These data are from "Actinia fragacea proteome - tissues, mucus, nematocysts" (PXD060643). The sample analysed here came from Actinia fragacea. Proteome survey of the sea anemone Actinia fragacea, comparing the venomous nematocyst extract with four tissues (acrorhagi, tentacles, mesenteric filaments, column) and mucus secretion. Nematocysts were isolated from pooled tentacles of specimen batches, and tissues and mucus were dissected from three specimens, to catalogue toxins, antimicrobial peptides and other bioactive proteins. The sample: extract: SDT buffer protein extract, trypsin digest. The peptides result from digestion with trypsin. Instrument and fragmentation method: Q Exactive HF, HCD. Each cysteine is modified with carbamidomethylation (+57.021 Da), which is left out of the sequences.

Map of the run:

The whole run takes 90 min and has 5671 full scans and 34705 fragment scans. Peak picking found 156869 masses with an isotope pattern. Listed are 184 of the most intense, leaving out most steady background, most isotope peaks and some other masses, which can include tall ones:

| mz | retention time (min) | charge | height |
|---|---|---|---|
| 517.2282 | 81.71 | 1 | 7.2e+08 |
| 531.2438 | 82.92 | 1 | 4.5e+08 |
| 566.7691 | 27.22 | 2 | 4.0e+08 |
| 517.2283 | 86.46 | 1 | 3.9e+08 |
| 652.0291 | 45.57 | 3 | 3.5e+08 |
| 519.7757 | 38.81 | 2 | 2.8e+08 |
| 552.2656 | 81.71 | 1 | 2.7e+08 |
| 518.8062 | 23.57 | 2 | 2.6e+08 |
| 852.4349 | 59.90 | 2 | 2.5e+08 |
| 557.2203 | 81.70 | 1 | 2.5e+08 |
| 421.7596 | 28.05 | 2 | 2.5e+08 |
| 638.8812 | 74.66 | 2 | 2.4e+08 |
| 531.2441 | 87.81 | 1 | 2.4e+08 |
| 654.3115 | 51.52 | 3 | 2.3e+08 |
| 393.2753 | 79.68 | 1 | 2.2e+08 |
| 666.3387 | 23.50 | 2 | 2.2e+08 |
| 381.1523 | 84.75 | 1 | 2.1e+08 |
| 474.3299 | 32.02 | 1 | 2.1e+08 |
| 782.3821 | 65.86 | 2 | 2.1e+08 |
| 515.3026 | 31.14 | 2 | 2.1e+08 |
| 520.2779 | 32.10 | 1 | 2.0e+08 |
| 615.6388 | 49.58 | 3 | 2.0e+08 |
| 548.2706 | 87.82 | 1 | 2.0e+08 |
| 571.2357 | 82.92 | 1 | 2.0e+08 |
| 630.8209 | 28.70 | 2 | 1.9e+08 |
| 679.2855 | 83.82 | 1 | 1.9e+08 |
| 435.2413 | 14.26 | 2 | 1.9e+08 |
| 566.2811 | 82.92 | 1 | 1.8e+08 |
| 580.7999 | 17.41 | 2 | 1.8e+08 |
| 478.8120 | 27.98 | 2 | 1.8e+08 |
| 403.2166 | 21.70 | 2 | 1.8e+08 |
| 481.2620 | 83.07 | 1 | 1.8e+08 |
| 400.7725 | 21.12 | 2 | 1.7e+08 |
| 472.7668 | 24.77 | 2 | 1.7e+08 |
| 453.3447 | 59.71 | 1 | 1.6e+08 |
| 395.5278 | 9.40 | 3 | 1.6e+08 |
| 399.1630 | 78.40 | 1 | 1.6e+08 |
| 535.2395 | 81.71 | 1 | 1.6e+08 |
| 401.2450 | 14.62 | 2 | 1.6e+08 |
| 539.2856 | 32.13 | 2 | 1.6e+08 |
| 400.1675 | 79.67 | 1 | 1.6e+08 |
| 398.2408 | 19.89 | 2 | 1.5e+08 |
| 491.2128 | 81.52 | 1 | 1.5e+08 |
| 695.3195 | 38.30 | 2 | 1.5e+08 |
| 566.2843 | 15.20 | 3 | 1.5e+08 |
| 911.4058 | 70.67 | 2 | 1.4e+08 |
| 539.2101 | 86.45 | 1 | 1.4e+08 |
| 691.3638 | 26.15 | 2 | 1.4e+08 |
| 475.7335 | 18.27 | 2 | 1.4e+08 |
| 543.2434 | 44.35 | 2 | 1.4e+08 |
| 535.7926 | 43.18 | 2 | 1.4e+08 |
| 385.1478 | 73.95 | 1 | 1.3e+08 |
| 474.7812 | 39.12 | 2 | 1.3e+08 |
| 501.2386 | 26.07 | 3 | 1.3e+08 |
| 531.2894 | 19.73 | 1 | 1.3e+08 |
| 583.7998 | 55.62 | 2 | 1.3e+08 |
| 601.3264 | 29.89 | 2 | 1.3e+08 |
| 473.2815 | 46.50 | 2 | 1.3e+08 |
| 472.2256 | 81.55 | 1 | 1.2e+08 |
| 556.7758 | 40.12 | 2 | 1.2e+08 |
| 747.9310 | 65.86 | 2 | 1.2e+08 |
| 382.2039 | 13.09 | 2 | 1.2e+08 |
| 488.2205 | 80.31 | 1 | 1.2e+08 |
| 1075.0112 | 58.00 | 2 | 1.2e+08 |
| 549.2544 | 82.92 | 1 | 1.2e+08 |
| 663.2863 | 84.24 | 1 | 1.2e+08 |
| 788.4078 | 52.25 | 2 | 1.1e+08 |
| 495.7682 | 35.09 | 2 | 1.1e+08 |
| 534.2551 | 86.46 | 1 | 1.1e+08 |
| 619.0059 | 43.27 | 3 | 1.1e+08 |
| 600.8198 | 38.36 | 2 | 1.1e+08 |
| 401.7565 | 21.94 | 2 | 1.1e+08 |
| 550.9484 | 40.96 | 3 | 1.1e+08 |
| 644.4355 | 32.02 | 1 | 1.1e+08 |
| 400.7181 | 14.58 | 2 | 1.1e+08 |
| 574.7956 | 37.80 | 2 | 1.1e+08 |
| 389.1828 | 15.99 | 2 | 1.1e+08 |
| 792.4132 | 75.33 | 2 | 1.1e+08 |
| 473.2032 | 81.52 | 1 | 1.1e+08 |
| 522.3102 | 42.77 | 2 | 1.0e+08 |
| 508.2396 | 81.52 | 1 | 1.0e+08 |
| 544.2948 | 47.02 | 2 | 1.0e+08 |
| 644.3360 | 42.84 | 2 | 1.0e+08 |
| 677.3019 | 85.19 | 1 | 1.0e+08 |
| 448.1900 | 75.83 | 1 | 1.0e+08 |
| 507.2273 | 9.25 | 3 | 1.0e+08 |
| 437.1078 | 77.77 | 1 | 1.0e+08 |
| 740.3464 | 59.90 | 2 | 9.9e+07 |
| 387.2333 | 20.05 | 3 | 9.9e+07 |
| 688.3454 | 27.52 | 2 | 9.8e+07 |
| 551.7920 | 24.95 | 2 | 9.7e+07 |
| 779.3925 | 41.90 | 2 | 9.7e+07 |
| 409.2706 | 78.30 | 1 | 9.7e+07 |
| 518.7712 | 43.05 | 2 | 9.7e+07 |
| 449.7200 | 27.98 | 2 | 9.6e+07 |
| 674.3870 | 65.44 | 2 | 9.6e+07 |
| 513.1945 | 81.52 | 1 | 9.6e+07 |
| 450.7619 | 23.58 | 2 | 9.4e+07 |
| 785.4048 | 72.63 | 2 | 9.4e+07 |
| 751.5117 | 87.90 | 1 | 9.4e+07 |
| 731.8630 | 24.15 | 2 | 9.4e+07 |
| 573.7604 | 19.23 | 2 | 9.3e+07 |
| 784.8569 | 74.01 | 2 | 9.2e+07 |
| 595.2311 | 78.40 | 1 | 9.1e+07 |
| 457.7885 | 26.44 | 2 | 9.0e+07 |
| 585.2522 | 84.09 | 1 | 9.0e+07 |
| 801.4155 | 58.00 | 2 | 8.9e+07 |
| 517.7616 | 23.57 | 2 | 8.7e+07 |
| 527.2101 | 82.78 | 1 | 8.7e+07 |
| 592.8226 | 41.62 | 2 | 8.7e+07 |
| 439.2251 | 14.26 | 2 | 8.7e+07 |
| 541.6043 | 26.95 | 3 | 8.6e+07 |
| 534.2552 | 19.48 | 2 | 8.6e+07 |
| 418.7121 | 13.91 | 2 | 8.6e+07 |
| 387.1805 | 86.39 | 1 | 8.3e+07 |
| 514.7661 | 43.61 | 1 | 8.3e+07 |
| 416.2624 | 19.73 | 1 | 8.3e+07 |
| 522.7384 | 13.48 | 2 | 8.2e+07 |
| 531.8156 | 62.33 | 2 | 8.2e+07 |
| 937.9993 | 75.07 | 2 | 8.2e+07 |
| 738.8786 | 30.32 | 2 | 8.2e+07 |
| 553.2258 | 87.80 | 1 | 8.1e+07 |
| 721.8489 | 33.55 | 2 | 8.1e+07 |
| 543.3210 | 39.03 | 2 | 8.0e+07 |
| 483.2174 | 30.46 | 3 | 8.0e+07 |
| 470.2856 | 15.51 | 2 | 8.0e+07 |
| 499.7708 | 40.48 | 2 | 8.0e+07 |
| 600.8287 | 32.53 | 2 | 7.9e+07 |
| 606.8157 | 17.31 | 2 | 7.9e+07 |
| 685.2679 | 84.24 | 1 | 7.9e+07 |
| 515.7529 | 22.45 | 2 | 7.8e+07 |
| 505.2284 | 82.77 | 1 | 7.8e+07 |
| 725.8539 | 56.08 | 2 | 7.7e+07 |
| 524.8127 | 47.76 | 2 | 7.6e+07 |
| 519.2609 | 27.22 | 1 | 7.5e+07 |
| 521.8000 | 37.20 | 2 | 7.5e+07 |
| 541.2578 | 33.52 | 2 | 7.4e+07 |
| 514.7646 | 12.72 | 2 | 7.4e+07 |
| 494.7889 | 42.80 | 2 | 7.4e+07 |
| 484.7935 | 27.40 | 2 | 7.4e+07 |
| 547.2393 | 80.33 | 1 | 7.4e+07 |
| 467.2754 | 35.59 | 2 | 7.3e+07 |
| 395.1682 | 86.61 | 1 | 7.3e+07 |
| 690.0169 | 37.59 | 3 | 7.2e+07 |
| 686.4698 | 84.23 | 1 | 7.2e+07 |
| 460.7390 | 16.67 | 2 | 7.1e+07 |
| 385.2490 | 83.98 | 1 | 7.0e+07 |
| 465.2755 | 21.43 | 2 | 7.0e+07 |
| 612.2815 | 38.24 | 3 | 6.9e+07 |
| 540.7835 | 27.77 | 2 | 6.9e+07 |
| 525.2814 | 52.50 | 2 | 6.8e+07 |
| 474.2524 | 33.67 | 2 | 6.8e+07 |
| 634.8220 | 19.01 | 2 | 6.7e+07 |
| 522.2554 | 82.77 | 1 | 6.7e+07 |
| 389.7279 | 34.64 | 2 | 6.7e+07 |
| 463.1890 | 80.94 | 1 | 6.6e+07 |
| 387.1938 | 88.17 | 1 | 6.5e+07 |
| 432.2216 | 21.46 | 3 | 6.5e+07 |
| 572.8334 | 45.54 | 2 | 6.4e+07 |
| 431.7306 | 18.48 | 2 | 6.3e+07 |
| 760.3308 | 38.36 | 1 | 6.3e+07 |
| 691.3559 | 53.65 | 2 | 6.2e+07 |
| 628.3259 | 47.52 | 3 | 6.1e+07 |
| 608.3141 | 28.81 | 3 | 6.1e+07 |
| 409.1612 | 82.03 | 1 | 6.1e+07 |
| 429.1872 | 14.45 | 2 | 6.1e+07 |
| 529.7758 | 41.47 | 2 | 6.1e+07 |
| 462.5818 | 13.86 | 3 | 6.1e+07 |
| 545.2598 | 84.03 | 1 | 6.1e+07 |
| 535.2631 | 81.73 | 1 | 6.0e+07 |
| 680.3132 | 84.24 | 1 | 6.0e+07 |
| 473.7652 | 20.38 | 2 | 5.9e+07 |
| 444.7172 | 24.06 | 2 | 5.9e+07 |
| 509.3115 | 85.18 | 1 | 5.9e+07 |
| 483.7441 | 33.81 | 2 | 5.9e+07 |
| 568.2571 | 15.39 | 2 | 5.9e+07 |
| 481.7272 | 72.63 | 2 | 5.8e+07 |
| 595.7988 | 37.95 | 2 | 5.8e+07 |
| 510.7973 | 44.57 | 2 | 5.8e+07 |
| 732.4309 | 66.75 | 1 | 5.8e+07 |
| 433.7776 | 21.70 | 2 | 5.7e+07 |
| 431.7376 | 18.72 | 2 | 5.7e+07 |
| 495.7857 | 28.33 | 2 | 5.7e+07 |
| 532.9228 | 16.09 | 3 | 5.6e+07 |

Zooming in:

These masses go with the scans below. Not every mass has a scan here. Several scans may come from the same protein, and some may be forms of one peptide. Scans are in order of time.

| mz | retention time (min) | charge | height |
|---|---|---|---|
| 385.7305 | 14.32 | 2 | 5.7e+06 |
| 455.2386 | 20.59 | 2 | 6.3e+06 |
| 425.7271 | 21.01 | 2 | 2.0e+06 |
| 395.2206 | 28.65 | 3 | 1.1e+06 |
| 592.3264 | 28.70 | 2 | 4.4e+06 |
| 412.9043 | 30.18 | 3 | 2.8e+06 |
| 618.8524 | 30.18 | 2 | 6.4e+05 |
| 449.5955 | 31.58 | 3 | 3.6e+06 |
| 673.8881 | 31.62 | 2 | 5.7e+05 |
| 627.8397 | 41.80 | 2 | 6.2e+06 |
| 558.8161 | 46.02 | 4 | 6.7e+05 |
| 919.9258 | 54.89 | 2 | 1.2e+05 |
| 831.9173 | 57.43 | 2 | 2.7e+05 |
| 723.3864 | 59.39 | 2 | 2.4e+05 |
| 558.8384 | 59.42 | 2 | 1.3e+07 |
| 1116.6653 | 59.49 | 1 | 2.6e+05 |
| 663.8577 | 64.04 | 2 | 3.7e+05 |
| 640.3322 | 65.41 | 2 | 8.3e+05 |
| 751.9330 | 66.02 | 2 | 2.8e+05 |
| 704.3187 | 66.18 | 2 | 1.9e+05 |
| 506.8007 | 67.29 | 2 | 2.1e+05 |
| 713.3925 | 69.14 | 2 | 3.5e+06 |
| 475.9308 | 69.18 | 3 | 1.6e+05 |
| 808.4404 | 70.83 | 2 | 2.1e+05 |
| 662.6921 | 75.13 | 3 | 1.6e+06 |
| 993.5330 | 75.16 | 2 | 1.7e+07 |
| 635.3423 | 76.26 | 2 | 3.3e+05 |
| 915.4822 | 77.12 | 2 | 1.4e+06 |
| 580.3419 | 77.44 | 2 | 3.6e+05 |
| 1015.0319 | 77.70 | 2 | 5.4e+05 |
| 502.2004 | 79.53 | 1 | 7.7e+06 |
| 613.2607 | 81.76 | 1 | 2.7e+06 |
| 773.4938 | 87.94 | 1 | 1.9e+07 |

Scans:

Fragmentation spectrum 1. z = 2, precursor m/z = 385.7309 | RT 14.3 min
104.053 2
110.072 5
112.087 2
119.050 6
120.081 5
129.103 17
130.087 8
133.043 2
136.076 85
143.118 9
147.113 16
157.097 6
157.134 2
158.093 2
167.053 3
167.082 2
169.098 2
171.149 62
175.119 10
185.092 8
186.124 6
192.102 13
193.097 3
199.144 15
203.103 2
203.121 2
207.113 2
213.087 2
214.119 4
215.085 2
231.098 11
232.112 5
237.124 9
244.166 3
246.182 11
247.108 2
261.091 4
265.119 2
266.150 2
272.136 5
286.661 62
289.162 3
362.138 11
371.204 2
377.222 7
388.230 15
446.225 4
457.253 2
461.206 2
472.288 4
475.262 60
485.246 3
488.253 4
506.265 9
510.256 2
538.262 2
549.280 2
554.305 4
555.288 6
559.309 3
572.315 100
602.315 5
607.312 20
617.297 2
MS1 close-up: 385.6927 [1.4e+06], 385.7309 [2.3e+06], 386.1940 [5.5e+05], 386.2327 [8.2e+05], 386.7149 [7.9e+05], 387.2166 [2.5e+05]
Possible identities:
#1 VVPSVNR (99%)
Peak labels: y1 (175.119); y2 (289.162); y3 (388.230); y4 (475.262); y5 (572.315); y5^2 (286.661); b2 (199.144); y1-NH3 (158.093); y2-NH3 (272.136); y3-NH3 (371.204); y4-H2O (457.253); y5-H2O (554.305); y5-NH3 (555.288); a2 (171.149); internal PS-CO (157.097); internal PS-H2O (167.082); internal PS (185.092); internal VN-CO (186.124); internal VN (214.119); immonium R-NH3 (112.087)

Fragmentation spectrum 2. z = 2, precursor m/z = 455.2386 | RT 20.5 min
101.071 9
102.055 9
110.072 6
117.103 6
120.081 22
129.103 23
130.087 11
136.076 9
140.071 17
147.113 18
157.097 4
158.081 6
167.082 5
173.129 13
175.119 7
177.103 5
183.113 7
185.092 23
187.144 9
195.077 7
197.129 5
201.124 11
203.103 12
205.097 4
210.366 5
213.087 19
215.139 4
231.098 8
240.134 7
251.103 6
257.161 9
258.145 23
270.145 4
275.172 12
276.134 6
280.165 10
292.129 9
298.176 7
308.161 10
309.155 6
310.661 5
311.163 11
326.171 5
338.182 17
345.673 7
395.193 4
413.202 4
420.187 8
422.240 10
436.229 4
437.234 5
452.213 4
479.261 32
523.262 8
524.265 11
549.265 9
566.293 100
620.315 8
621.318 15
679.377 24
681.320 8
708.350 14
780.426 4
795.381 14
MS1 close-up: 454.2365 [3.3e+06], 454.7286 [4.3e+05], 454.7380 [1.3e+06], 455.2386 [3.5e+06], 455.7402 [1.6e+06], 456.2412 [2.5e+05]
Possible identities:
#1 ETISGFQK (99%)
Peak labels: y1 (147.113); y2 (275.172); y3 (422.240); y4 (479.261); y4^2 (240.134); y5 (566.293); y6 (679.377); y7 (780.426); b2 (231.098); y1-H2O (129.103); y1-NH3 (130.087); y2-H2O (257.161); y2-NH3 (258.145); y5-NH3 (549.265); b2-H2O (213.087); b3-H2O (326.171); b4-H2O (413.202); a1 (102.055); a2 (203.103); internal IS-CO (173.129); internal GF-CO (177.103); internal IS-H2O (183.113); internal TI-CO (187.144); internal TI-H2O (197.129); internal IS (201.124); internal GF (205.097); internal TI (215.139); internal FQ (276.134); internal SGF (292.129); internal SGFQ (420.187); immonium Q (101.071); immonium F (120.081)

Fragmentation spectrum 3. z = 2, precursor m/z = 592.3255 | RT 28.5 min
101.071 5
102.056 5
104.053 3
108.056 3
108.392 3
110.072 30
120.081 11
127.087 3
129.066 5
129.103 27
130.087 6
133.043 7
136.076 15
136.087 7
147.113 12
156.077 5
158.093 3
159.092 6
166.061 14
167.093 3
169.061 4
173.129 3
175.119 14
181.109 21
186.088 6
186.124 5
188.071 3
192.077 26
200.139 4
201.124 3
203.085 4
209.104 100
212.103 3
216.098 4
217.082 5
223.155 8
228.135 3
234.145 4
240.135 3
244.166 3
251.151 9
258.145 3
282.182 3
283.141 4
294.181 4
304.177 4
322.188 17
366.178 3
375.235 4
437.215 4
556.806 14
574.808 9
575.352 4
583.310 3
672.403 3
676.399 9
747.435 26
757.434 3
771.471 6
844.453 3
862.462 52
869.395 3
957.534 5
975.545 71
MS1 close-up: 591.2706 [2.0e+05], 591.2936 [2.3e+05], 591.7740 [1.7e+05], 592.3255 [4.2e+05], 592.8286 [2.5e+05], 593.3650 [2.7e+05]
Possible identities:
#1 AHLDATTVLSR (99%)
Peak labels: y1 (175.119); y3 (375.235); y5 (575.352); y6 (676.399); y7 (747.435); y8 (862.462); y9 (975.545); y10^2 (556.806); b2 (209.104); b3 (322.188); b4 (437.215); y1-NH3 (158.093); y8-H2O (844.453); y9-H2O (957.534); b3-H2O (304.177); a2 (181.109); internal TV-CO (173.129); internal TV (201.124); internal HL-CO (223.155); internal HL (251.151); internal HLD (366.178); immonium H (110.072)

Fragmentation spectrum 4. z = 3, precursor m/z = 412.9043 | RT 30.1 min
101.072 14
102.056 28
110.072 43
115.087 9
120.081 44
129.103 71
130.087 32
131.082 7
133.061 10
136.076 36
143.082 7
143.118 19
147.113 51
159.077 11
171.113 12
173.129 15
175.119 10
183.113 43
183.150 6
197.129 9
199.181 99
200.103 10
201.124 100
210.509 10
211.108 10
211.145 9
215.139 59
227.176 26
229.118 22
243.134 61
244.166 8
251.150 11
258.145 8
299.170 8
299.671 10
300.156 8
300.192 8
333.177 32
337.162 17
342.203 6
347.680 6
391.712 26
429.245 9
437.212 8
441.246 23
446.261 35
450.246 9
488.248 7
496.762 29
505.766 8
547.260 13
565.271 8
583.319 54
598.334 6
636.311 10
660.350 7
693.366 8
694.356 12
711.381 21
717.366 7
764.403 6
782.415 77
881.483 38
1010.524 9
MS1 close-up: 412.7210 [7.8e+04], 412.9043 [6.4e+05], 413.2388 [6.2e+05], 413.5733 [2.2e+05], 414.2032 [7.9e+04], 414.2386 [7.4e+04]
Possible identities:
#1 ILEVAQHLGEK (99%)
Peak labels: y1 (147.113); y3 (333.177); y4 (446.261); y5 (583.319); y6 (711.381); y7 (782.415); y7^2 (391.712); y8 (881.483); y8^2 (441.246); y9 (1010.524); y9^2 (505.766); b2 (227.176); y1-H2O (129.103); y1-NH3 (130.087); y2-H2O (258.145); y6-H2O (693.366); y6-NH3 (694.356); y6-NH3^2 (347.680); y7-H2O (764.403); y9-H2O^2 (496.762); a2 (199.181); internal VA-CO (143.118); internal VA (171.113); internal AQ (200.103); internal EV-CO (201.124); internal EV-H2O (211.108); internal LE-CO (215.139); internal EV (229.118); internal LE (243.134); internal HL (251.150); internal VAQ (299.170); internal EVA (300.156); internal AQH (337.162); internal LEV (342.203); internal HLGE (437.212); internal AQHL (450.246); immonium Q (101.072); immonium E (102.056); immonium H (110.072)

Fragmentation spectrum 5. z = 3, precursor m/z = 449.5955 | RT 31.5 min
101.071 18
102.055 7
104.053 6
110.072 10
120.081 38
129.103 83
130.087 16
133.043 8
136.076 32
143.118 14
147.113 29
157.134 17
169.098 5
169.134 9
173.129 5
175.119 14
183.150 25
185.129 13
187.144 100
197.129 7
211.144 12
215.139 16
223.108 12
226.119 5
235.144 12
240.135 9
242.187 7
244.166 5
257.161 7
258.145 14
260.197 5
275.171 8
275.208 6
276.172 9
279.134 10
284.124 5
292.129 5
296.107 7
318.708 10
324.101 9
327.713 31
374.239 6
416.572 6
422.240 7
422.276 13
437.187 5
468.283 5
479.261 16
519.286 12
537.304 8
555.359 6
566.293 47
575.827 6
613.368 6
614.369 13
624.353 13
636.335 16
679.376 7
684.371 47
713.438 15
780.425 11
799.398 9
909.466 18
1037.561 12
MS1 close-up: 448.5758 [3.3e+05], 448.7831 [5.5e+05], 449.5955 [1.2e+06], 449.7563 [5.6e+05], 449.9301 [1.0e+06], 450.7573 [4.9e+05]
Compared with scan 2, this peptide measures about 437.30 Da heavier. The peaks in common include scan 2's y1, y2, y3, y4, y4^2, y5, y6 and y7.
Possible identities:
#1 VPLKETISGFQK (99%)
Peak labels: y1 (147.113); y2 (275.171); y3 (422.240); y4 (479.261); y4^2 (240.135); y5 (566.293); y6 (679.376); y7 (780.425); y8 (909.466); y9 (1037.561); y9^2 (519.286); y10^2 (575.827); y11^2 (624.353); y11^3 (416.572); b2 (197.129); y1-H2O (129.103); y1-NH3 (130.087); y2-H2O (257.161); y2-NH3 (258.145); b4-NH3^2 (211.144); a2 (169.134); internal SGF (292.129); internal PLKE (468.283); immonium Q (101.071); immonium E (102.055); immonium F (120.081)

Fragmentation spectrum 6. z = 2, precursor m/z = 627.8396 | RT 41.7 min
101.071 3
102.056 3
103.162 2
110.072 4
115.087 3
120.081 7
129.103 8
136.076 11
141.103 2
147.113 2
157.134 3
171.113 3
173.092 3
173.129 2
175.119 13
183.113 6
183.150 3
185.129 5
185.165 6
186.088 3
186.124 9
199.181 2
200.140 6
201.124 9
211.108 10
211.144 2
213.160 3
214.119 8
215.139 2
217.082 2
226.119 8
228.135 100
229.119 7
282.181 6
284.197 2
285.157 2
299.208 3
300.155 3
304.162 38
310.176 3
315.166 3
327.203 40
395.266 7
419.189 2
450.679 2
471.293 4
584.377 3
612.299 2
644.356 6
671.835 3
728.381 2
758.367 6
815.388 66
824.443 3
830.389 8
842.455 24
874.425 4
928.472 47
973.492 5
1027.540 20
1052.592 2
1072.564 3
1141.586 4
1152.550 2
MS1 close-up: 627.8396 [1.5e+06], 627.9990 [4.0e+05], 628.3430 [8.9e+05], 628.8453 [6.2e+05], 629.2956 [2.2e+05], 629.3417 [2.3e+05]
Possible identities:
#1 INVIGEPIDER (99%)
Peak labels: y1 (175.119); y2 (304.162); y3 (419.189); y5^2 (315.166); y6 (758.367); y7 (815.388); y8 (928.472); y9 (1027.540); y10 (1141.586); b2 (228.135); b3 (327.203); y5-NH3 (612.299); b2-NH3 (211.108); b3-NH3 (310.176); a2 (200.140); a3 (299.208); internal IG (171.113); internal PI-CO (183.150); internal VI-CO (185.165); internal NV-CO (186.124); internal ID-CO (201.124); internal PI (211.144); internal VI (213.160); internal NV (214.119); internal ID (229.119); internal IGE (300.155); immonium E (102.056)

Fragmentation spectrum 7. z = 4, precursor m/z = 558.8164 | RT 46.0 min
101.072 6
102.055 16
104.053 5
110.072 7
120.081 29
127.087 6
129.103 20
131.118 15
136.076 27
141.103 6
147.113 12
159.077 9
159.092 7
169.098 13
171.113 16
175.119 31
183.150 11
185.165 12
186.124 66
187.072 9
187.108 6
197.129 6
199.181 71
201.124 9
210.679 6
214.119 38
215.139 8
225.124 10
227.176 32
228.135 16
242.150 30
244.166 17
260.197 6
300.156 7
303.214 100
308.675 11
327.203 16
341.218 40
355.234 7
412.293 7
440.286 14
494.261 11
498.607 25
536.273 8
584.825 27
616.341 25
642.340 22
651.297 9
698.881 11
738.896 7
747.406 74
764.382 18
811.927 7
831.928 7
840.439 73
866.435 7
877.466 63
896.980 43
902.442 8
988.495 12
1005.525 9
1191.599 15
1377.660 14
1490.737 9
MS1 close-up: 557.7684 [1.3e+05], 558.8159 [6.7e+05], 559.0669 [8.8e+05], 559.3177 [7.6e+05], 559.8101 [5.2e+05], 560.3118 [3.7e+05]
Possible identities:
#1 IINVIGEPIDERGPIPTDKR (99%)
Peak labels: y1 (175.119); y2 (303.214); y5 (616.341); y5^2 (308.675); y10^2 (584.825); y11^2 (642.340); y12^2 (698.881); y13^2 (747.406); y13^3 (498.607); y14^2 (811.927); y15^2 (840.439); y16^2 (896.980); b2 (227.176); b3 (341.218); b4 (440.286); y13-NH3^2 (738.896); y15-NH3^2 (831.928); a2 (199.181); a4 (412.293); internal GE-CO (159.077); internal IG (171.113); internal NV-CO (186.124); internal GE (187.072); internal NV (214.119); internal IN (228.135); internal IGE (300.156); internal INV (327.203); immonium E (102.055)

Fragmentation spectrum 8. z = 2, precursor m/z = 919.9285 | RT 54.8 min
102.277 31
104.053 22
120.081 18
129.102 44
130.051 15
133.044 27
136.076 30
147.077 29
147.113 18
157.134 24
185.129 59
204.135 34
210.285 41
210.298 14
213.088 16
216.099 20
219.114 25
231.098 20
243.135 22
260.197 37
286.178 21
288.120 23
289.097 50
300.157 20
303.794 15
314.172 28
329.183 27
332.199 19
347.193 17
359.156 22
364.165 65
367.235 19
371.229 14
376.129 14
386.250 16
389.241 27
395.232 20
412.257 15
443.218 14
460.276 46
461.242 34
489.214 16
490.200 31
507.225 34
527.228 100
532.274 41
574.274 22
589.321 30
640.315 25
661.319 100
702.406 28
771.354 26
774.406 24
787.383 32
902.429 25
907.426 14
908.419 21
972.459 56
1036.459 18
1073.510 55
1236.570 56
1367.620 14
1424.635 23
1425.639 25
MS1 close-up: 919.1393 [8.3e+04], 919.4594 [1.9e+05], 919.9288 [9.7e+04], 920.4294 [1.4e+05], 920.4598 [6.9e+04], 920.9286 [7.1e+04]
Possible identities:
#1 IATEGMYTGQFIYCGK (99%)
Peak labels: y1 (147.113); y2 (204.135); y3 (364.165); y4 (527.228); y5 (640.315); y6 (787.383); y8 (972.459); y9 (1073.510); y10 (1236.570); y11 (1367.620); y12 (1424.635); b2 (185.129); b3 (286.178); y1-H2O (129.102); a2 (157.134); internal TEG (288.120); internal ATEG (359.156); immonium M (104.053); immonium F (120.081); immonium C(cam) (133.044); immonium Y (136.076); y12 13C (1425.639)

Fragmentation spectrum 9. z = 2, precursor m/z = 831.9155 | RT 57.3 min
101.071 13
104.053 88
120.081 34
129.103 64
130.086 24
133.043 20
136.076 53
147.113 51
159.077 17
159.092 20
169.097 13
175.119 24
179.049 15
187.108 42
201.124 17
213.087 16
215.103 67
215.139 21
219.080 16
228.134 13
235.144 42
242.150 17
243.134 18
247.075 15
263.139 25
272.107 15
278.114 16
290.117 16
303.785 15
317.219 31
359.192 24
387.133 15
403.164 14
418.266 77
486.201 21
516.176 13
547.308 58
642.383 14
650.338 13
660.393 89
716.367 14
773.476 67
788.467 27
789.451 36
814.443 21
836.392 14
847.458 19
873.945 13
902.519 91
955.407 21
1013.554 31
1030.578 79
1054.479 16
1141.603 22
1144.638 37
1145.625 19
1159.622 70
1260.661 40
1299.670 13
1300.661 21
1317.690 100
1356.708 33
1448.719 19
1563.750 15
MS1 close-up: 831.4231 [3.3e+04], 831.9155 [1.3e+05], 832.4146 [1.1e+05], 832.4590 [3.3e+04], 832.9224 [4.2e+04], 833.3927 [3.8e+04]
Possible identities:
#1 VDMGTEQEILETGIK (99%)
Peak labels: y1 (147.113); y3 (317.219); y4 (418.266); y5 (547.308); y6 (660.393); y7 (773.476); y8 (902.519); y9 (1030.578); y10 (1159.622); y11 (1260.661); y12 (1317.690); y13 (1448.719); y14 (1563.750); b2 (215.103); b4 (403.164); y1-H2O (129.103); y1-NH3 (130.086); y6-H2O (642.383); y9-NH3 (1013.554); y10-H2O (1141.603); y12-H2O (1299.670); y12-NH3 (1300.661); y12-H2O^2 (650.338); b5-H2O (486.201); a2 (187.108); internal GT (159.077); internal EI-CO (215.139); internal DM-CO (219.080); internal EI (243.134); internal DM (247.075); internal MGT-H2O (272.107); internal MGT (290.117); immonium Q (101.071); immonium M (104.053)

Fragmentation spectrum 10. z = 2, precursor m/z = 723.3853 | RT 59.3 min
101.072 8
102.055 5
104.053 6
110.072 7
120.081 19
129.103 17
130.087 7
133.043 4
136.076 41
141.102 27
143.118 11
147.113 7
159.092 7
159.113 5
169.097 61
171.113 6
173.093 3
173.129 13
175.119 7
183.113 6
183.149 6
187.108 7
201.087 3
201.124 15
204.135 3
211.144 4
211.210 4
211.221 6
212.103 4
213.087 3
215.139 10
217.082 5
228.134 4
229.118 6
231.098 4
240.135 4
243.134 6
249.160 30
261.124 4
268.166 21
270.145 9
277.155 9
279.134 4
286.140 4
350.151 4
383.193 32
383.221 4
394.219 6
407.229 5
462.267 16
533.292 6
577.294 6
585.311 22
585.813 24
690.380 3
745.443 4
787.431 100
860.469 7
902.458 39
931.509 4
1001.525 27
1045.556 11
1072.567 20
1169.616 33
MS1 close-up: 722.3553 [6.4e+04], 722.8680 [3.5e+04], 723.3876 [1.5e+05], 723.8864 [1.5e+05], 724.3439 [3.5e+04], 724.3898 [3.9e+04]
Possible identities:
#1 IYPAVDPLDSISR (99%)
Peak labels: y1 (175.119); y4 (462.267); y5 (577.294); y6 (690.380); y7 (787.431); y7^2 (394.219); y8 (902.458); y9 (1001.525); y10 (1072.567); y11 (1169.616); y11^2 (585.311); b2 (277.155); a2 (249.160); internal PA-CO (141.102); internal AV-CO (143.118); internal PA (169.097); internal AV (171.113); internal SI-CO (173.129); internal SI-H2O (183.113); internal PL-CO (183.149); internal SI (201.124); internal PL (211.144); internal DP (213.087); internal LD (229.118); internal YP (261.124); internal PAV (268.166); internal AVD (286.140); internal PAVD (383.193); immonium Y (136.076); y11^2 13C (585.813)

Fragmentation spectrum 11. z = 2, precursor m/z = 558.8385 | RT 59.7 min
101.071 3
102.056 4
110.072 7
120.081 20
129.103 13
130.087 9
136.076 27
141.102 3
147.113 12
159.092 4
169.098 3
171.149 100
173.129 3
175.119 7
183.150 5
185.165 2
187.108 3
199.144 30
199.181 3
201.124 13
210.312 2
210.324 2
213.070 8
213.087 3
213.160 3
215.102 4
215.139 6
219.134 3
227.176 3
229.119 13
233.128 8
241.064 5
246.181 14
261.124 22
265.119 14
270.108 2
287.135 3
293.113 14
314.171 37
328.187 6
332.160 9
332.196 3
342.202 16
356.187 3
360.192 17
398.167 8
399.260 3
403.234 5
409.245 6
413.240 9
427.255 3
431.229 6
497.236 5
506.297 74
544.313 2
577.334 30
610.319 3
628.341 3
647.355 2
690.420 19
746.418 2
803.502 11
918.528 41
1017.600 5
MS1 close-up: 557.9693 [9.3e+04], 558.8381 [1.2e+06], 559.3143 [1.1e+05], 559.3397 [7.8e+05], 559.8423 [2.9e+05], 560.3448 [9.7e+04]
Possible identities:
#1 VVDLLAPYVK (99%)
Peak labels: y1 (147.113); y2 (246.181); y3 (409.245); y4 (506.297); y5 (577.334); y6 (690.420); y7 (803.502); y8 (918.528); y9 (1017.600); b2 (199.144); b3 (314.171); b4 (427.255); y1-H2O (129.103); y1-NH3 (130.087); a2 (171.149); a4 (399.260); internal AP-CO (141.102); internal AP (169.098); internal VD-CO (187.108); internal LL-CO (199.181); internal DL-CO (201.124); internal VD (215.102); internal LL (227.176); internal DL (229.119); internal PY-CO (233.128); internal PY (261.124); internal VDL (328.187); internal APY (332.160); internal DLL (342.202); internal PYV (360.192); internal DLLA (413.240); internal APYV (431.229); immonium Y (136.076)

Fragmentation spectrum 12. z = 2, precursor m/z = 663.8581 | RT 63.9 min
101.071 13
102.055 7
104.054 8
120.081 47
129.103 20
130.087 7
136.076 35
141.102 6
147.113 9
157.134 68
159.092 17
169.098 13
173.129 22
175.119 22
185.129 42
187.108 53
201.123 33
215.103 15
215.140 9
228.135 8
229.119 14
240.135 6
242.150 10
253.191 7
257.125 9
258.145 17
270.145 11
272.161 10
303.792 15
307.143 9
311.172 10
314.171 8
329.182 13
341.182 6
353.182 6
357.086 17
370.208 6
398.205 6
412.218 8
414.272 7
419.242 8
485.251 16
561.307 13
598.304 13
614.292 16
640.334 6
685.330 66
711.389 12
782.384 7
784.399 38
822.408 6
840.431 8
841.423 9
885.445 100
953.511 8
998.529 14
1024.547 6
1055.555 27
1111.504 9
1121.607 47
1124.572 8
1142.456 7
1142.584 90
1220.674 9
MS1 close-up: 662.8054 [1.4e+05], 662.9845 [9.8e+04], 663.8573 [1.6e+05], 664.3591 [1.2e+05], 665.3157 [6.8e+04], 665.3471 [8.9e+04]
Possible identities:
#1 ALSGLTVAEYFR (99%)
Peak labels: y1 (175.119); y3 (485.251); y4 (614.292); y5 (685.330); y6 (784.399); y7 (885.445); y8 (998.529); y9 (1055.555); y10 (1142.584); b2 (185.129); b3 (272.161); b4 (329.182); y10-H2O (1124.572); b4-H2O (311.172); a2 (157.134); internal LS-CO (173.129); internal LS (201.123); internal LT (215.140); internal LSG-H2O (240.135); internal LSG (258.145); immonium E (102.055); immonium F (120.081); immonium Y (136.076)

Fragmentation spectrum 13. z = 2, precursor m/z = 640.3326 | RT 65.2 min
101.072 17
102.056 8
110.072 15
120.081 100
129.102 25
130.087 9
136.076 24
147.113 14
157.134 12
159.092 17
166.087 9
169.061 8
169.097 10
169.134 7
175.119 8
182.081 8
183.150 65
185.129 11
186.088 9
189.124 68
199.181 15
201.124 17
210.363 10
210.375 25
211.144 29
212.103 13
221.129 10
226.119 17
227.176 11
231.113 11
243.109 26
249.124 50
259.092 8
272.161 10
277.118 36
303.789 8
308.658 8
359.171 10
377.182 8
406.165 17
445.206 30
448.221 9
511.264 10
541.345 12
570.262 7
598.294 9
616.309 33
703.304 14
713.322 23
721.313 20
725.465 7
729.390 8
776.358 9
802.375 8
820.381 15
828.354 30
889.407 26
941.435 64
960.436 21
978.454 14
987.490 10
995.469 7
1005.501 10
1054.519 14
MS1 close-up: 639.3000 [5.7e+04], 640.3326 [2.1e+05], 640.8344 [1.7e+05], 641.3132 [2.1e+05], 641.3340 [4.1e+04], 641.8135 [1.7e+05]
Possible identities:
#1 FTQAGSEVSALLG (99%)
Peak labels: y2 (189.124); b2 (249.124); b3 (377.182); b4 (448.221); b7 (721.313); b8 (820.381); b10 (978.454); b2-H2O (231.113); b3-H2O (359.171); b7-H2O (703.304); b8-H2O (802.375); b9-H2O (889.407); b10-H2O (960.436); a2 (221.129); internal SAL (272.161); immonium Q (101.072); immonium E (102.056); immonium F (120.081)

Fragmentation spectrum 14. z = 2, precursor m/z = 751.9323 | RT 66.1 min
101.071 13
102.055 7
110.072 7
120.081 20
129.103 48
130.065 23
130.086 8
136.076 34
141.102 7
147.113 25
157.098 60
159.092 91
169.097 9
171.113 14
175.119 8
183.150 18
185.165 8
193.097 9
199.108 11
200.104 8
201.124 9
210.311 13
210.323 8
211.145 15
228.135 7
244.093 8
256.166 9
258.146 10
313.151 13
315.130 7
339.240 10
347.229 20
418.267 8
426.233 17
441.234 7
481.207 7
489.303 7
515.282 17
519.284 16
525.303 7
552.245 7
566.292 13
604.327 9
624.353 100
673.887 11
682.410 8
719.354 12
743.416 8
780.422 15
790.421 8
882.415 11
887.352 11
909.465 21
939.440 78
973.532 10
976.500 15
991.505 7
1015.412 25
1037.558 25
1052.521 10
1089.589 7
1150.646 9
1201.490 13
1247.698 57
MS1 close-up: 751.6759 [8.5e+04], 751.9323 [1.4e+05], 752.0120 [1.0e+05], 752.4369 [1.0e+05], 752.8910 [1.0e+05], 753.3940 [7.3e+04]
Compared with scan 5, the neutral mass is about 156.09 Da heavier. Recurring here: scan 5's y1, y5, y7, y8, y9, y9^2 and y11^2.
Possible identities:
#1 (+43.01)-LVPLKETISGFQK (85%)
Peak labels: y1 (147.113); y5 (566.292); y7 (780.422); y8 (909.465); y9 (1037.558); y9^2 (519.284); y10 (1150.646); y11 (1247.698); y11^2 (624.353); y12^2 (673.887); b1 (157.098); b2 (256.166); y1-NH3 (130.086); y2-NH3 (258.146); a1 (129.103); p-NH3^2 (743.416); internal PL-CO (183.150); internal IS (201.124); internal PL (211.145); internal PLK (339.240); internal PLKETI (682.410); immonium Q (101.071); immonium E (102.055); immonium F (120.081)

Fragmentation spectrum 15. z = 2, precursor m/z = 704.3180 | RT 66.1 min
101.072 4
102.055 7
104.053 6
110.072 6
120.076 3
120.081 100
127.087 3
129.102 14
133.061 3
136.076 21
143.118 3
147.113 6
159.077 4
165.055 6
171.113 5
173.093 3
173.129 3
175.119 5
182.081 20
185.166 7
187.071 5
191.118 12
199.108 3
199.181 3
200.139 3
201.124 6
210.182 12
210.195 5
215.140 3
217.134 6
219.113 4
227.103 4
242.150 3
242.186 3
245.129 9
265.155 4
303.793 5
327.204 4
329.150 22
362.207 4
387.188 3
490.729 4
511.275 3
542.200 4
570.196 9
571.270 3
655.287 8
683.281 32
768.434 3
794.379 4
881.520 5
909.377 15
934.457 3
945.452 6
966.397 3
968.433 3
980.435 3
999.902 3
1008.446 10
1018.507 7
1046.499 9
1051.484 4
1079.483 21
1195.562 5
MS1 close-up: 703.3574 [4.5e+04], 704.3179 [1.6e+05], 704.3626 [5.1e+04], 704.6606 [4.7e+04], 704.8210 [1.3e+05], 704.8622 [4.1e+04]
Possible identities:
#1 GEMDHLPEVAFY (99%)
Peak labels: y1 (182.081); y2 (329.150); b2 (187.071); b5 (570.196); b6 (683.281); b8 (909.377); b9 (1008.446); b10 (1079.483); a2 (159.077); a5 (542.200); a6 (655.287); a10 (1051.484); internal VA-CO (143.118); internal VA (171.113); internal AF-CO (191.118); internal PE-CO (199.108); internal AF (219.113); internal PE (227.103); immonium E (102.055); immonium M (104.053); immonium H (110.072); immonium F (120.081); immonium Y (136.076)

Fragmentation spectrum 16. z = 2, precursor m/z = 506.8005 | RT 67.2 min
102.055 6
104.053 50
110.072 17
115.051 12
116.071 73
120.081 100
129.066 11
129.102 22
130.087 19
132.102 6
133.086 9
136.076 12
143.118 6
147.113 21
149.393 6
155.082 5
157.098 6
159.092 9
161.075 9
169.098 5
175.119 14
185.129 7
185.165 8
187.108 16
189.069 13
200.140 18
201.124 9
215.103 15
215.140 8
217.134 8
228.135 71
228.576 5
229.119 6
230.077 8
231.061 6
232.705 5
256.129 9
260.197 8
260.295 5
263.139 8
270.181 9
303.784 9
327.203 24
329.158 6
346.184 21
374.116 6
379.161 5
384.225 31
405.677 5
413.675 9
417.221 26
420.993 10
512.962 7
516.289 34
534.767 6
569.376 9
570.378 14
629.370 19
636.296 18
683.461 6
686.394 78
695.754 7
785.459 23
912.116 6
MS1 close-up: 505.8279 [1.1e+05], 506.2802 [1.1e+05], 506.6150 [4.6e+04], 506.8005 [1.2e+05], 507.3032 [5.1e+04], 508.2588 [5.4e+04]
Possible identities:
#1 (+43.01)-ALVGIVAGGGR (90%)
Peak labels: y1 (175.119); y4 (346.184); y5 (417.221); y6 (516.289); y7 (629.370); y8 (686.394); y9 (785.459); b1 (115.051); b2 (228.135); b3 (327.203); b4 (384.225); y4-NH3 (329.158); a2 (200.140); internal LVG (270.181)

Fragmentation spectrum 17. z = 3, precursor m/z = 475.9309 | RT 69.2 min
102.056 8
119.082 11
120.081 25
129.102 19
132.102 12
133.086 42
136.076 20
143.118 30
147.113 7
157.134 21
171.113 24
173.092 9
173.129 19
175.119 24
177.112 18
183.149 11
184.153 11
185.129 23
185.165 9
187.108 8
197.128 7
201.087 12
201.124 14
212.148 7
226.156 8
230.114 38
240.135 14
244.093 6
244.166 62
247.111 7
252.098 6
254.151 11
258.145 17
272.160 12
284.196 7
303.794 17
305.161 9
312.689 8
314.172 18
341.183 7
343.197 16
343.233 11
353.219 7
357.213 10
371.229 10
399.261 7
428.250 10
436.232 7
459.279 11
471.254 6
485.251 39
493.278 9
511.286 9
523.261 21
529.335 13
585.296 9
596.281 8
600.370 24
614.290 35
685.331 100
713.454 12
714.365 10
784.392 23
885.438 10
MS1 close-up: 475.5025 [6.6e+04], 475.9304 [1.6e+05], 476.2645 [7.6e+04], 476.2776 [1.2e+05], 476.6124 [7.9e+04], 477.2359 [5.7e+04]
Compared with scan 12, the neutral mass is about 99.07 Da heavier. Recurring here: scan 12's y1, y3, y4, y5, y6 and y7. Moved by the same mass: that scan's b2 to 284.196 (b3 here), b3 to 371.229 (b4 here), b4 to 428.250 (b5 here).
Possible identities:
#1 VALSGLTVAEYFR (99%)
Peak labels: y1 (175.119); y3 (485.251); y4 (614.290); y5 (685.331); y6 (784.392); y7 (885.438); b2 (171.113); b3 (284.196); b4 (371.229); b5 (428.250); y2-NH3 (305.161); y4-H2O (596.281); b4-H2O (353.219); a2 (143.118); a4 (343.233); internal LSG-H2O (240.135); internal ALS-H2O (254.151); internal LSG (258.145); internal ALS (272.160); immonium E (102.056); immonium F (120.081); immonium Y (136.076)

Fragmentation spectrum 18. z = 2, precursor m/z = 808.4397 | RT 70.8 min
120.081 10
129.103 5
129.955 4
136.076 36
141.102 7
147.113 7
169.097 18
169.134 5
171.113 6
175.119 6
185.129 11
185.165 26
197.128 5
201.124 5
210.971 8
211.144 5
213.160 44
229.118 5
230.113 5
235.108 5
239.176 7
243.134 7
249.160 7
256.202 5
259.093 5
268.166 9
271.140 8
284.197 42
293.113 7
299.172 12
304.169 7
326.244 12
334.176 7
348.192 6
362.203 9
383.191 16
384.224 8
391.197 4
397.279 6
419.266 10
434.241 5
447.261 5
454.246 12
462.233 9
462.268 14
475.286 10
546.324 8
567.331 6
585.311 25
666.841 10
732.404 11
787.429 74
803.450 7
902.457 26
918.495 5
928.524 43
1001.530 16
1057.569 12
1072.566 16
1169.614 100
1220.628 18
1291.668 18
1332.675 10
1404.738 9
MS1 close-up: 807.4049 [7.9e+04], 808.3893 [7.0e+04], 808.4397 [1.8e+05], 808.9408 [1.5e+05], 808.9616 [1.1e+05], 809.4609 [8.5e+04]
Compared with scan 10, this peptide measures about 170.11 Da heavier. Recurring here: that scan's y1, y4, y7, y8, y9, y10, y11 and y11^2. Shifted by that mass: scan 10's b2 to 447.261 (b4 here).
Possible identities:
#1 LGIYPAVDPLDSISR (99%)
Peak labels: y1 (175.119); y4 (462.268); y7 (787.429); y8 (902.457); y9 (1001.530); y10 (1072.566); y11 (1169.614); y11^2 (585.311); y12 (1332.675); y12^2 (666.841); b2 (171.113); b3 (284.197); b4 (447.261); a3 (256.202); a4 (419.266); internal PA-CO (141.102); internal PA (169.097); internal SI (201.124); internal PL (211.144); internal LD (229.118); internal PAV (268.166); internal GIY (334.176); internal PAVD (383.191); immonium Y (136.076)

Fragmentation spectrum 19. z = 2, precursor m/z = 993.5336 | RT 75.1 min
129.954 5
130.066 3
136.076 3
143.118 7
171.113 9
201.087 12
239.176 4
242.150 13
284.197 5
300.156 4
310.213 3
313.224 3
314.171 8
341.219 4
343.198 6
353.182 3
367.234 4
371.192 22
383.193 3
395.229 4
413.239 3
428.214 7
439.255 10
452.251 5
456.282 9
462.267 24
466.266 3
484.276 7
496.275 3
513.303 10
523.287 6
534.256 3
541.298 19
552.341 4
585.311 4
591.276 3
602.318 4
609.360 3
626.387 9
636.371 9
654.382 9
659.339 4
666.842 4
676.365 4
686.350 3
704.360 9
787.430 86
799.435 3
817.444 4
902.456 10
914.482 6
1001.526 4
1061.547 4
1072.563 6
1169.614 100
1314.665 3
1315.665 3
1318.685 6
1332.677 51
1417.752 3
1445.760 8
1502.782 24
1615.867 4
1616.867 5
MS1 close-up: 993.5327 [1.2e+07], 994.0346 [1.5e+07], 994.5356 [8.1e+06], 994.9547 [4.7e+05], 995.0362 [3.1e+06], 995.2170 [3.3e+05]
Relative to scan 18, the neutral mass is about 370.19 Da heavier. Shared peaks include scan 18's y7, y8, y9, y10, y11, y11^2, y12 and y12^2. Moved by the same mass: scan 18's b2 to 541.298 (b6 here), b3 to 654.382 (b7 here), b4 to 817.444 (b8 here).
Possible identities:
#1 GIAELGIYPAVDPLDSISR (99%)
Peak labels: y4 (462.267); y7 (787.430); y8 (902.456); y9 (1001.526); y10 (1072.563); y11 (1169.614); y11^2 (585.311); y12 (1332.677); y12^2 (666.842); y13 (1445.760); y14 (1502.782); y15 (1615.867); b2 (171.113); b3 (242.150); b4 (371.192); b5 (484.276); b6 (541.298); b7 (654.382); b8 (817.444); y12-H2O (1314.665); b4-H2O (353.182); b5-H2O (466.266); b6-H2O (523.287); b7-H2O (636.371); b8-H2O (799.435); a2 (143.118); a4 (343.198); a5 (456.282); a6 (513.303); a7 (626.387); internal AE (201.087); internal LGI (284.197); internal ELG (300.156); internal IAE (314.171); internal PAVD (383.193); internal ELGI (413.239); immonium Y (136.076); y12-H2O 13C (1315.665); y15 13C (1616.867)

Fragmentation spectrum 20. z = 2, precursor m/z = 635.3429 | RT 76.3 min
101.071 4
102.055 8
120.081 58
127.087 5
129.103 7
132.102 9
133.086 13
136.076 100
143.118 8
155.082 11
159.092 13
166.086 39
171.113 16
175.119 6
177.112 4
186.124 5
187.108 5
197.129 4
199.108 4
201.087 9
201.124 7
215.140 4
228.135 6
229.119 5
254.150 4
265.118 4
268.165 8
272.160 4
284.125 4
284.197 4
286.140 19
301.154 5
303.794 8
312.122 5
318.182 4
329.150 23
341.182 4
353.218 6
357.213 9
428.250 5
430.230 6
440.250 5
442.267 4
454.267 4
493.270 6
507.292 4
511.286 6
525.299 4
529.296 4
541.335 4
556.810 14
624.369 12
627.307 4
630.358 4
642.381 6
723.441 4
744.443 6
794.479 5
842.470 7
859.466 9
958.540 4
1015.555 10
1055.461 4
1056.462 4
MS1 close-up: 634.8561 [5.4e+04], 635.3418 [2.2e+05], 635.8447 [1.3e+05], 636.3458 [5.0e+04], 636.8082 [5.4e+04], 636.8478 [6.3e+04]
Relative to scan 17, the neutral mass is about 156.10 Da lighter. Recurring here: scan 17's b2, b3 and b5. Moved by the same mass: scan 17's y3 to 329.150 (y2 here).
Possible identities:
#1 VALSGLTVAEYF (99%)
Peak labels: y1 (166.086); y2 (329.150); b2 (171.113); b3 (284.197); b5 (428.250); b6 (541.335); b7 (642.381); b4-H2O (353.218); b7-H2O (624.369); b8-H2O (723.441); b9-H2O (794.479); a2 (143.118); internal LT-H2O (197.129); internal AE (201.087); internal LS (201.124); internal LT (215.140); internal ALS-H2O (254.150); internal ALS (272.160); immonium E (102.055); immonium F (120.081); immonium Y (136.076)

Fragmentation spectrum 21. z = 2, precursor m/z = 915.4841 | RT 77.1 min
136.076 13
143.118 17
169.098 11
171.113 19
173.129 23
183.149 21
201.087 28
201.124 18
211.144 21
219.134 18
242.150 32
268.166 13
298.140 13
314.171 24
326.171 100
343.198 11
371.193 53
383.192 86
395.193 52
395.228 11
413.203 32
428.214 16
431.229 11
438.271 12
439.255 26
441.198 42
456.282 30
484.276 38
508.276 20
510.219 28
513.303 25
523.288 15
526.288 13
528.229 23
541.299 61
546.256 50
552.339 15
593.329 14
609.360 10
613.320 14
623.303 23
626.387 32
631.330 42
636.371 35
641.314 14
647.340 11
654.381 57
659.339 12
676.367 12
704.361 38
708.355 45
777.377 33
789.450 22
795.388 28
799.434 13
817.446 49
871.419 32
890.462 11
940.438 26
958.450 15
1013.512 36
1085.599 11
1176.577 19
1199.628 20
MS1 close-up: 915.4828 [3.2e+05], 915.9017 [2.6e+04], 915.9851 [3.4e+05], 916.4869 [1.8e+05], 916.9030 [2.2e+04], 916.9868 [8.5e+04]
Compared with scan 19, the neutral mass is about 156.10 Da lighter. Recurring here: scan 19's b2, b3, b4, b5, b6, b7 and b8. Shifted by that mass: scan 19's y7 to 631.330 (y6 here), y11 to 1013.512 (y10 here), y12 to 1176.577 (y11 here).
Possible identities:
#1 GIAELGIYPAVDPLDSIS (99%)
Peak labels: y2 (219.134); y6 (631.330); y10 (1013.512); y11 (1176.577); b2 (171.113); b3 (242.150); b4 (371.193); b5 (484.276); b6 (541.299); b7 (654.381); b8 (817.446); b12 (1199.628); y2-H2O (201.124); y6-H2O (613.320); b6-H2O (523.288); b7-H2O (636.371); b8-H2O (799.434); a2 (143.118); a4 (343.198); a5 (456.282); a6 (513.303); a7 (626.387); a8 (789.450); internal PAV (268.166); internal IAE (314.171); internal DPL (326.171); internal PAVD (383.192); internal PLDS (413.203); internal GIYP (431.229); internal DPLD (441.198); internal PLDSI (526.288); internal PAVDPL (593.329); immonium Y (136.076)

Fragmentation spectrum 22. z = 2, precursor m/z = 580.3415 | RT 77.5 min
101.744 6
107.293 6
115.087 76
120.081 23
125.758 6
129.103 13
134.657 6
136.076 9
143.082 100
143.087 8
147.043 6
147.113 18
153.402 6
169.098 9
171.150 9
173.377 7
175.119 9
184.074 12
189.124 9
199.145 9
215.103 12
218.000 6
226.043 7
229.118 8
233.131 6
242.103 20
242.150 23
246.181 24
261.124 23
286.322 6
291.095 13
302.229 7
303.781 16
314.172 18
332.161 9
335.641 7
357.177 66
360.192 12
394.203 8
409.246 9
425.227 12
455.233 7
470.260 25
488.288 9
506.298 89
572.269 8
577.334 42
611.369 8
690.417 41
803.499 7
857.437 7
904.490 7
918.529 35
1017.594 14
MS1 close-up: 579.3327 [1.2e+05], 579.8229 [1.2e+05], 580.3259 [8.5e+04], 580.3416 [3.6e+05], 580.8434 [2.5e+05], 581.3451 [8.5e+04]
Compared with scan 11, this peptide measures about 43.01 Da heavier. The peaks in common include scan 11's y2, y3, y4, y5, y6, y7, y8 and y9. Shifted by that mass: scan 11's b2 to 242.150, b3 to 357.177, b4 to 470.260.
Possible identities:
#1 (+43.01)-VVDLLAPYVK (90%)
Peak labels: y1 (147.113); y2 (246.181); y3 (409.246); y4 (506.298); y5 (577.334); y6 (690.417); y7 (803.499); y8 (918.529); y9 (1017.594); b1 (143.082); b2 (242.150); b3 (357.177); b4 (470.260); y1-H2O (129.103); y4-H2O (488.288); a1 (115.087); internal AP (169.098); internal VD (215.103); internal DL (229.118); internal PY-CO (233.131); internal PY (261.124); internal APY (332.161); internal PYV (360.192); immonium Y (136.076)

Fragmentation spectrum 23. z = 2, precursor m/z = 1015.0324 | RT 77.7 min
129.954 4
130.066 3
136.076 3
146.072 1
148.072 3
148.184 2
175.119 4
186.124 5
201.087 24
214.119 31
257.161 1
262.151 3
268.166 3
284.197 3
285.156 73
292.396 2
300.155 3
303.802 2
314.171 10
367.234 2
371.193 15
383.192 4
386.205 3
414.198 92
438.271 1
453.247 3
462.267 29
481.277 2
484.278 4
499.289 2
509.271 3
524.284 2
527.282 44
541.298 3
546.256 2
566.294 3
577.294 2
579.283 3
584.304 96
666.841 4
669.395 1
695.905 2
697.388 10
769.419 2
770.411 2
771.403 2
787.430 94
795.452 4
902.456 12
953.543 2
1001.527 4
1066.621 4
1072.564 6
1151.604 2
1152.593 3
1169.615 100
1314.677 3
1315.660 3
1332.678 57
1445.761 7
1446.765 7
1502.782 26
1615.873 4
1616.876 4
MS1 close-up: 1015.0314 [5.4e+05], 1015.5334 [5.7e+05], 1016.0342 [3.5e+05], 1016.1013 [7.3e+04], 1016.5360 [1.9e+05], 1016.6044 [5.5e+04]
Against scan 19, this peptide measures about 43.00 Da heavier. Recurring here: that scan's y9, y10, y11, y12, y12^2, y13, y14 and y15. Moved by the same mass: scan 19's b3 to 285.156, b4 to 414.198, b5 to 527.282, b6 to 584.304, b7 to 697.388.
Possible identities:
#1 (+43.01)-GIAELGIYPAVDPLDSISR (90%)
Peak labels: y1 (175.119); y2 (262.151); y4 (462.267); y5 (577.294); y7 (787.430); y8 (902.456); y9 (1001.527); y10 (1072.564); y11 (1169.615); y12 (1332.678); y12^2 (666.841); y13 (1445.761); y14 (1502.782); y15 (1615.873); b2 (214.119); b3 (285.156); b4 (414.198); b5 (527.282); b6 (584.304); b7 (697.388); y7-H2O (769.419); y7-NH3 (770.411); y11-H2O (1151.604); y11-NH3 (1152.593); y12-H2O (1314.677); y12-NH3 (1315.660); b5-H2O (509.271); b6-H2O (566.294); a2 (186.124); a3 (257.161); a4 (386.205); a5 (499.289); a7 (669.395); internal AE (201.087); internal PAV (268.166); internal LGI (284.197); internal ELG (300.155); internal IAE (314.171); internal AELG (371.193); internal PAVD (383.192); immonium Y (136.076); y13 13C (1446.765); y15 13C (1616.876)

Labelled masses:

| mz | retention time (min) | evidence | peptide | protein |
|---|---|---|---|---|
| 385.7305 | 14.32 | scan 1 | VVPSVNR | Large ribosomal subunit protein uL2 (A0A6P8IFR2) |
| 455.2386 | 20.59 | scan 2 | ETISGFQK | ATP synthase subunit beta (A0A6P8IV21) |
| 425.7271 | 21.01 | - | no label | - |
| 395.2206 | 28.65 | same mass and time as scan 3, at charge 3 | AHLDATTVLSR | ATP synthase subunit beta (A0A6P8IV21) |
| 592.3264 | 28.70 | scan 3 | AHLDATTVLSR | ATP synthase subunit beta (A0A6P8IV21) |
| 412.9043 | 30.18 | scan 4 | ILEVAQHLGEK | ATP synthase subunit beta (A0A6P8IV21) |
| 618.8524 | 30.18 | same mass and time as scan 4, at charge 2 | ILEVAQHLGEK | ATP synthase subunit beta (A0A6P8IV21) |
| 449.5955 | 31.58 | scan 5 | VPLKETISGFQK | ATP synthase subunit beta (A0A6P8IV21) |
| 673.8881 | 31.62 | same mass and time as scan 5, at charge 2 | VPLKETISGFQK | ATP synthase subunit beta (A0A6P8IV21) |
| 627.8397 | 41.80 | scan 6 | INVIGEPIDER | ATP synthase subunit beta (A0A6P8IV21) |
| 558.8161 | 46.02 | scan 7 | IINVIGEPIDERGPIPTDKR | ATP synthase subunit beta (A0A6P8IV21) |
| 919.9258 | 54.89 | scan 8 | IATEGMYTGQFIYCGK | Large ribosomal subunit protein uL2 (A0A6P8IFR2) |
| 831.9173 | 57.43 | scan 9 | VDMGTEQEILETGIK | ATP synthase subunit beta (A0A6P8IV21) |
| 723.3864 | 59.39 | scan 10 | IYPAVDPLDSISR | ATP synthase subunit beta (A0A6P8IV21) |
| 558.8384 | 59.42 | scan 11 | VVDLLAPYVK | ATP synthase subunit beta (A0A6P8IV21) |
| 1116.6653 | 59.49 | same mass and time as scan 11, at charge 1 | VVDLLAPYVK | ATP synthase subunit beta (A0A6P8IV21) |
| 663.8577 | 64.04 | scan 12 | ALSGLTVAEYFR | ATP synthase subunit beta (A0A6P8IV21) |
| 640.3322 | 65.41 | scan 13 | FTQAGSEVSALLG | ATP synthase subunit beta (A0A6P8IV21) |
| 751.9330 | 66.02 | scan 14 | (+43.01)-LVPLKETISGFQK | ATP synthase subunit beta (A0A6P8IV21) |
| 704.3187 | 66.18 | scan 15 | GEMDHLPEVAFY | ATP synthase subunit beta (A0A6P8IV21) |
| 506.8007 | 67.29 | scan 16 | (+43.01)-ALVGIVAGGGR | Large ribosomal subunit protein uL2 (A0A6P8IFR2) |
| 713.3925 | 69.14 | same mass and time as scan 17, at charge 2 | VALSGLTVAEYFR | ATP synthase subunit beta (A0A6P8IV21) |
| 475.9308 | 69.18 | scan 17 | VALSGLTVAEYFR | ATP synthase subunit beta (A0A6P8IV21) |
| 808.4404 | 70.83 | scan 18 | LGIYPAVDPLDSISR | ATP synthase subunit beta (A0A6P8IV21) |
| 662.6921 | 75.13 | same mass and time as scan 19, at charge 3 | GIAELGIYPAVDPLDSISR | ATP synthase subunit beta (A0A6P8IV21) |
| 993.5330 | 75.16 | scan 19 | GIAELGIYPAVDPLDSISR | ATP synthase subunit beta (A0A6P8IV21) |
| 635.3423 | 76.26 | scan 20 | VALSGLTVAEYF | ATP synthase subunit beta (A0A6P8IV21) |
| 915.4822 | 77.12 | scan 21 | GIAELGIYPAVDPLDSIS | ATP synthase subunit beta (A0A6P8IV21) |
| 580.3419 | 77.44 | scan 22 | (+43.01)-VVDLLAPYVK | ATP synthase subunit beta (A0A6P8IV21) |
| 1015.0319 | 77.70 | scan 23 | (+43.01)-GIAELGIYPAVDPLDSISR | ATP synthase subunit beta (A0A6P8IV21) |
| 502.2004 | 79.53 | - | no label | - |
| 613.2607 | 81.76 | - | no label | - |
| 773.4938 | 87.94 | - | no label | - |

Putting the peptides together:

- Scans 1, 8 and 16: 3 peptides of Large ribosomal subunit protein uL2 (LOC116300781, A0A6P8IFR2, Actinia tenebrosa). These scans cover residues 77-92 and 157-174 of its 258 residues.
- Scans 2, 3, 4, 5, 6, 7, 9, 10, 11, 12, 13, 14, 15, 17, 18, 19, 20, 21, 22 and 23: 18 peptides of ATP synthase subunit beta (LOC116305101, A0A6P8IV21, Actinia tenebrosa). These scans cover residues 124-134, 172-191, 202-226, 310-322, 339-351, 405-434, 509-521 and 525-536 of its 556 residues.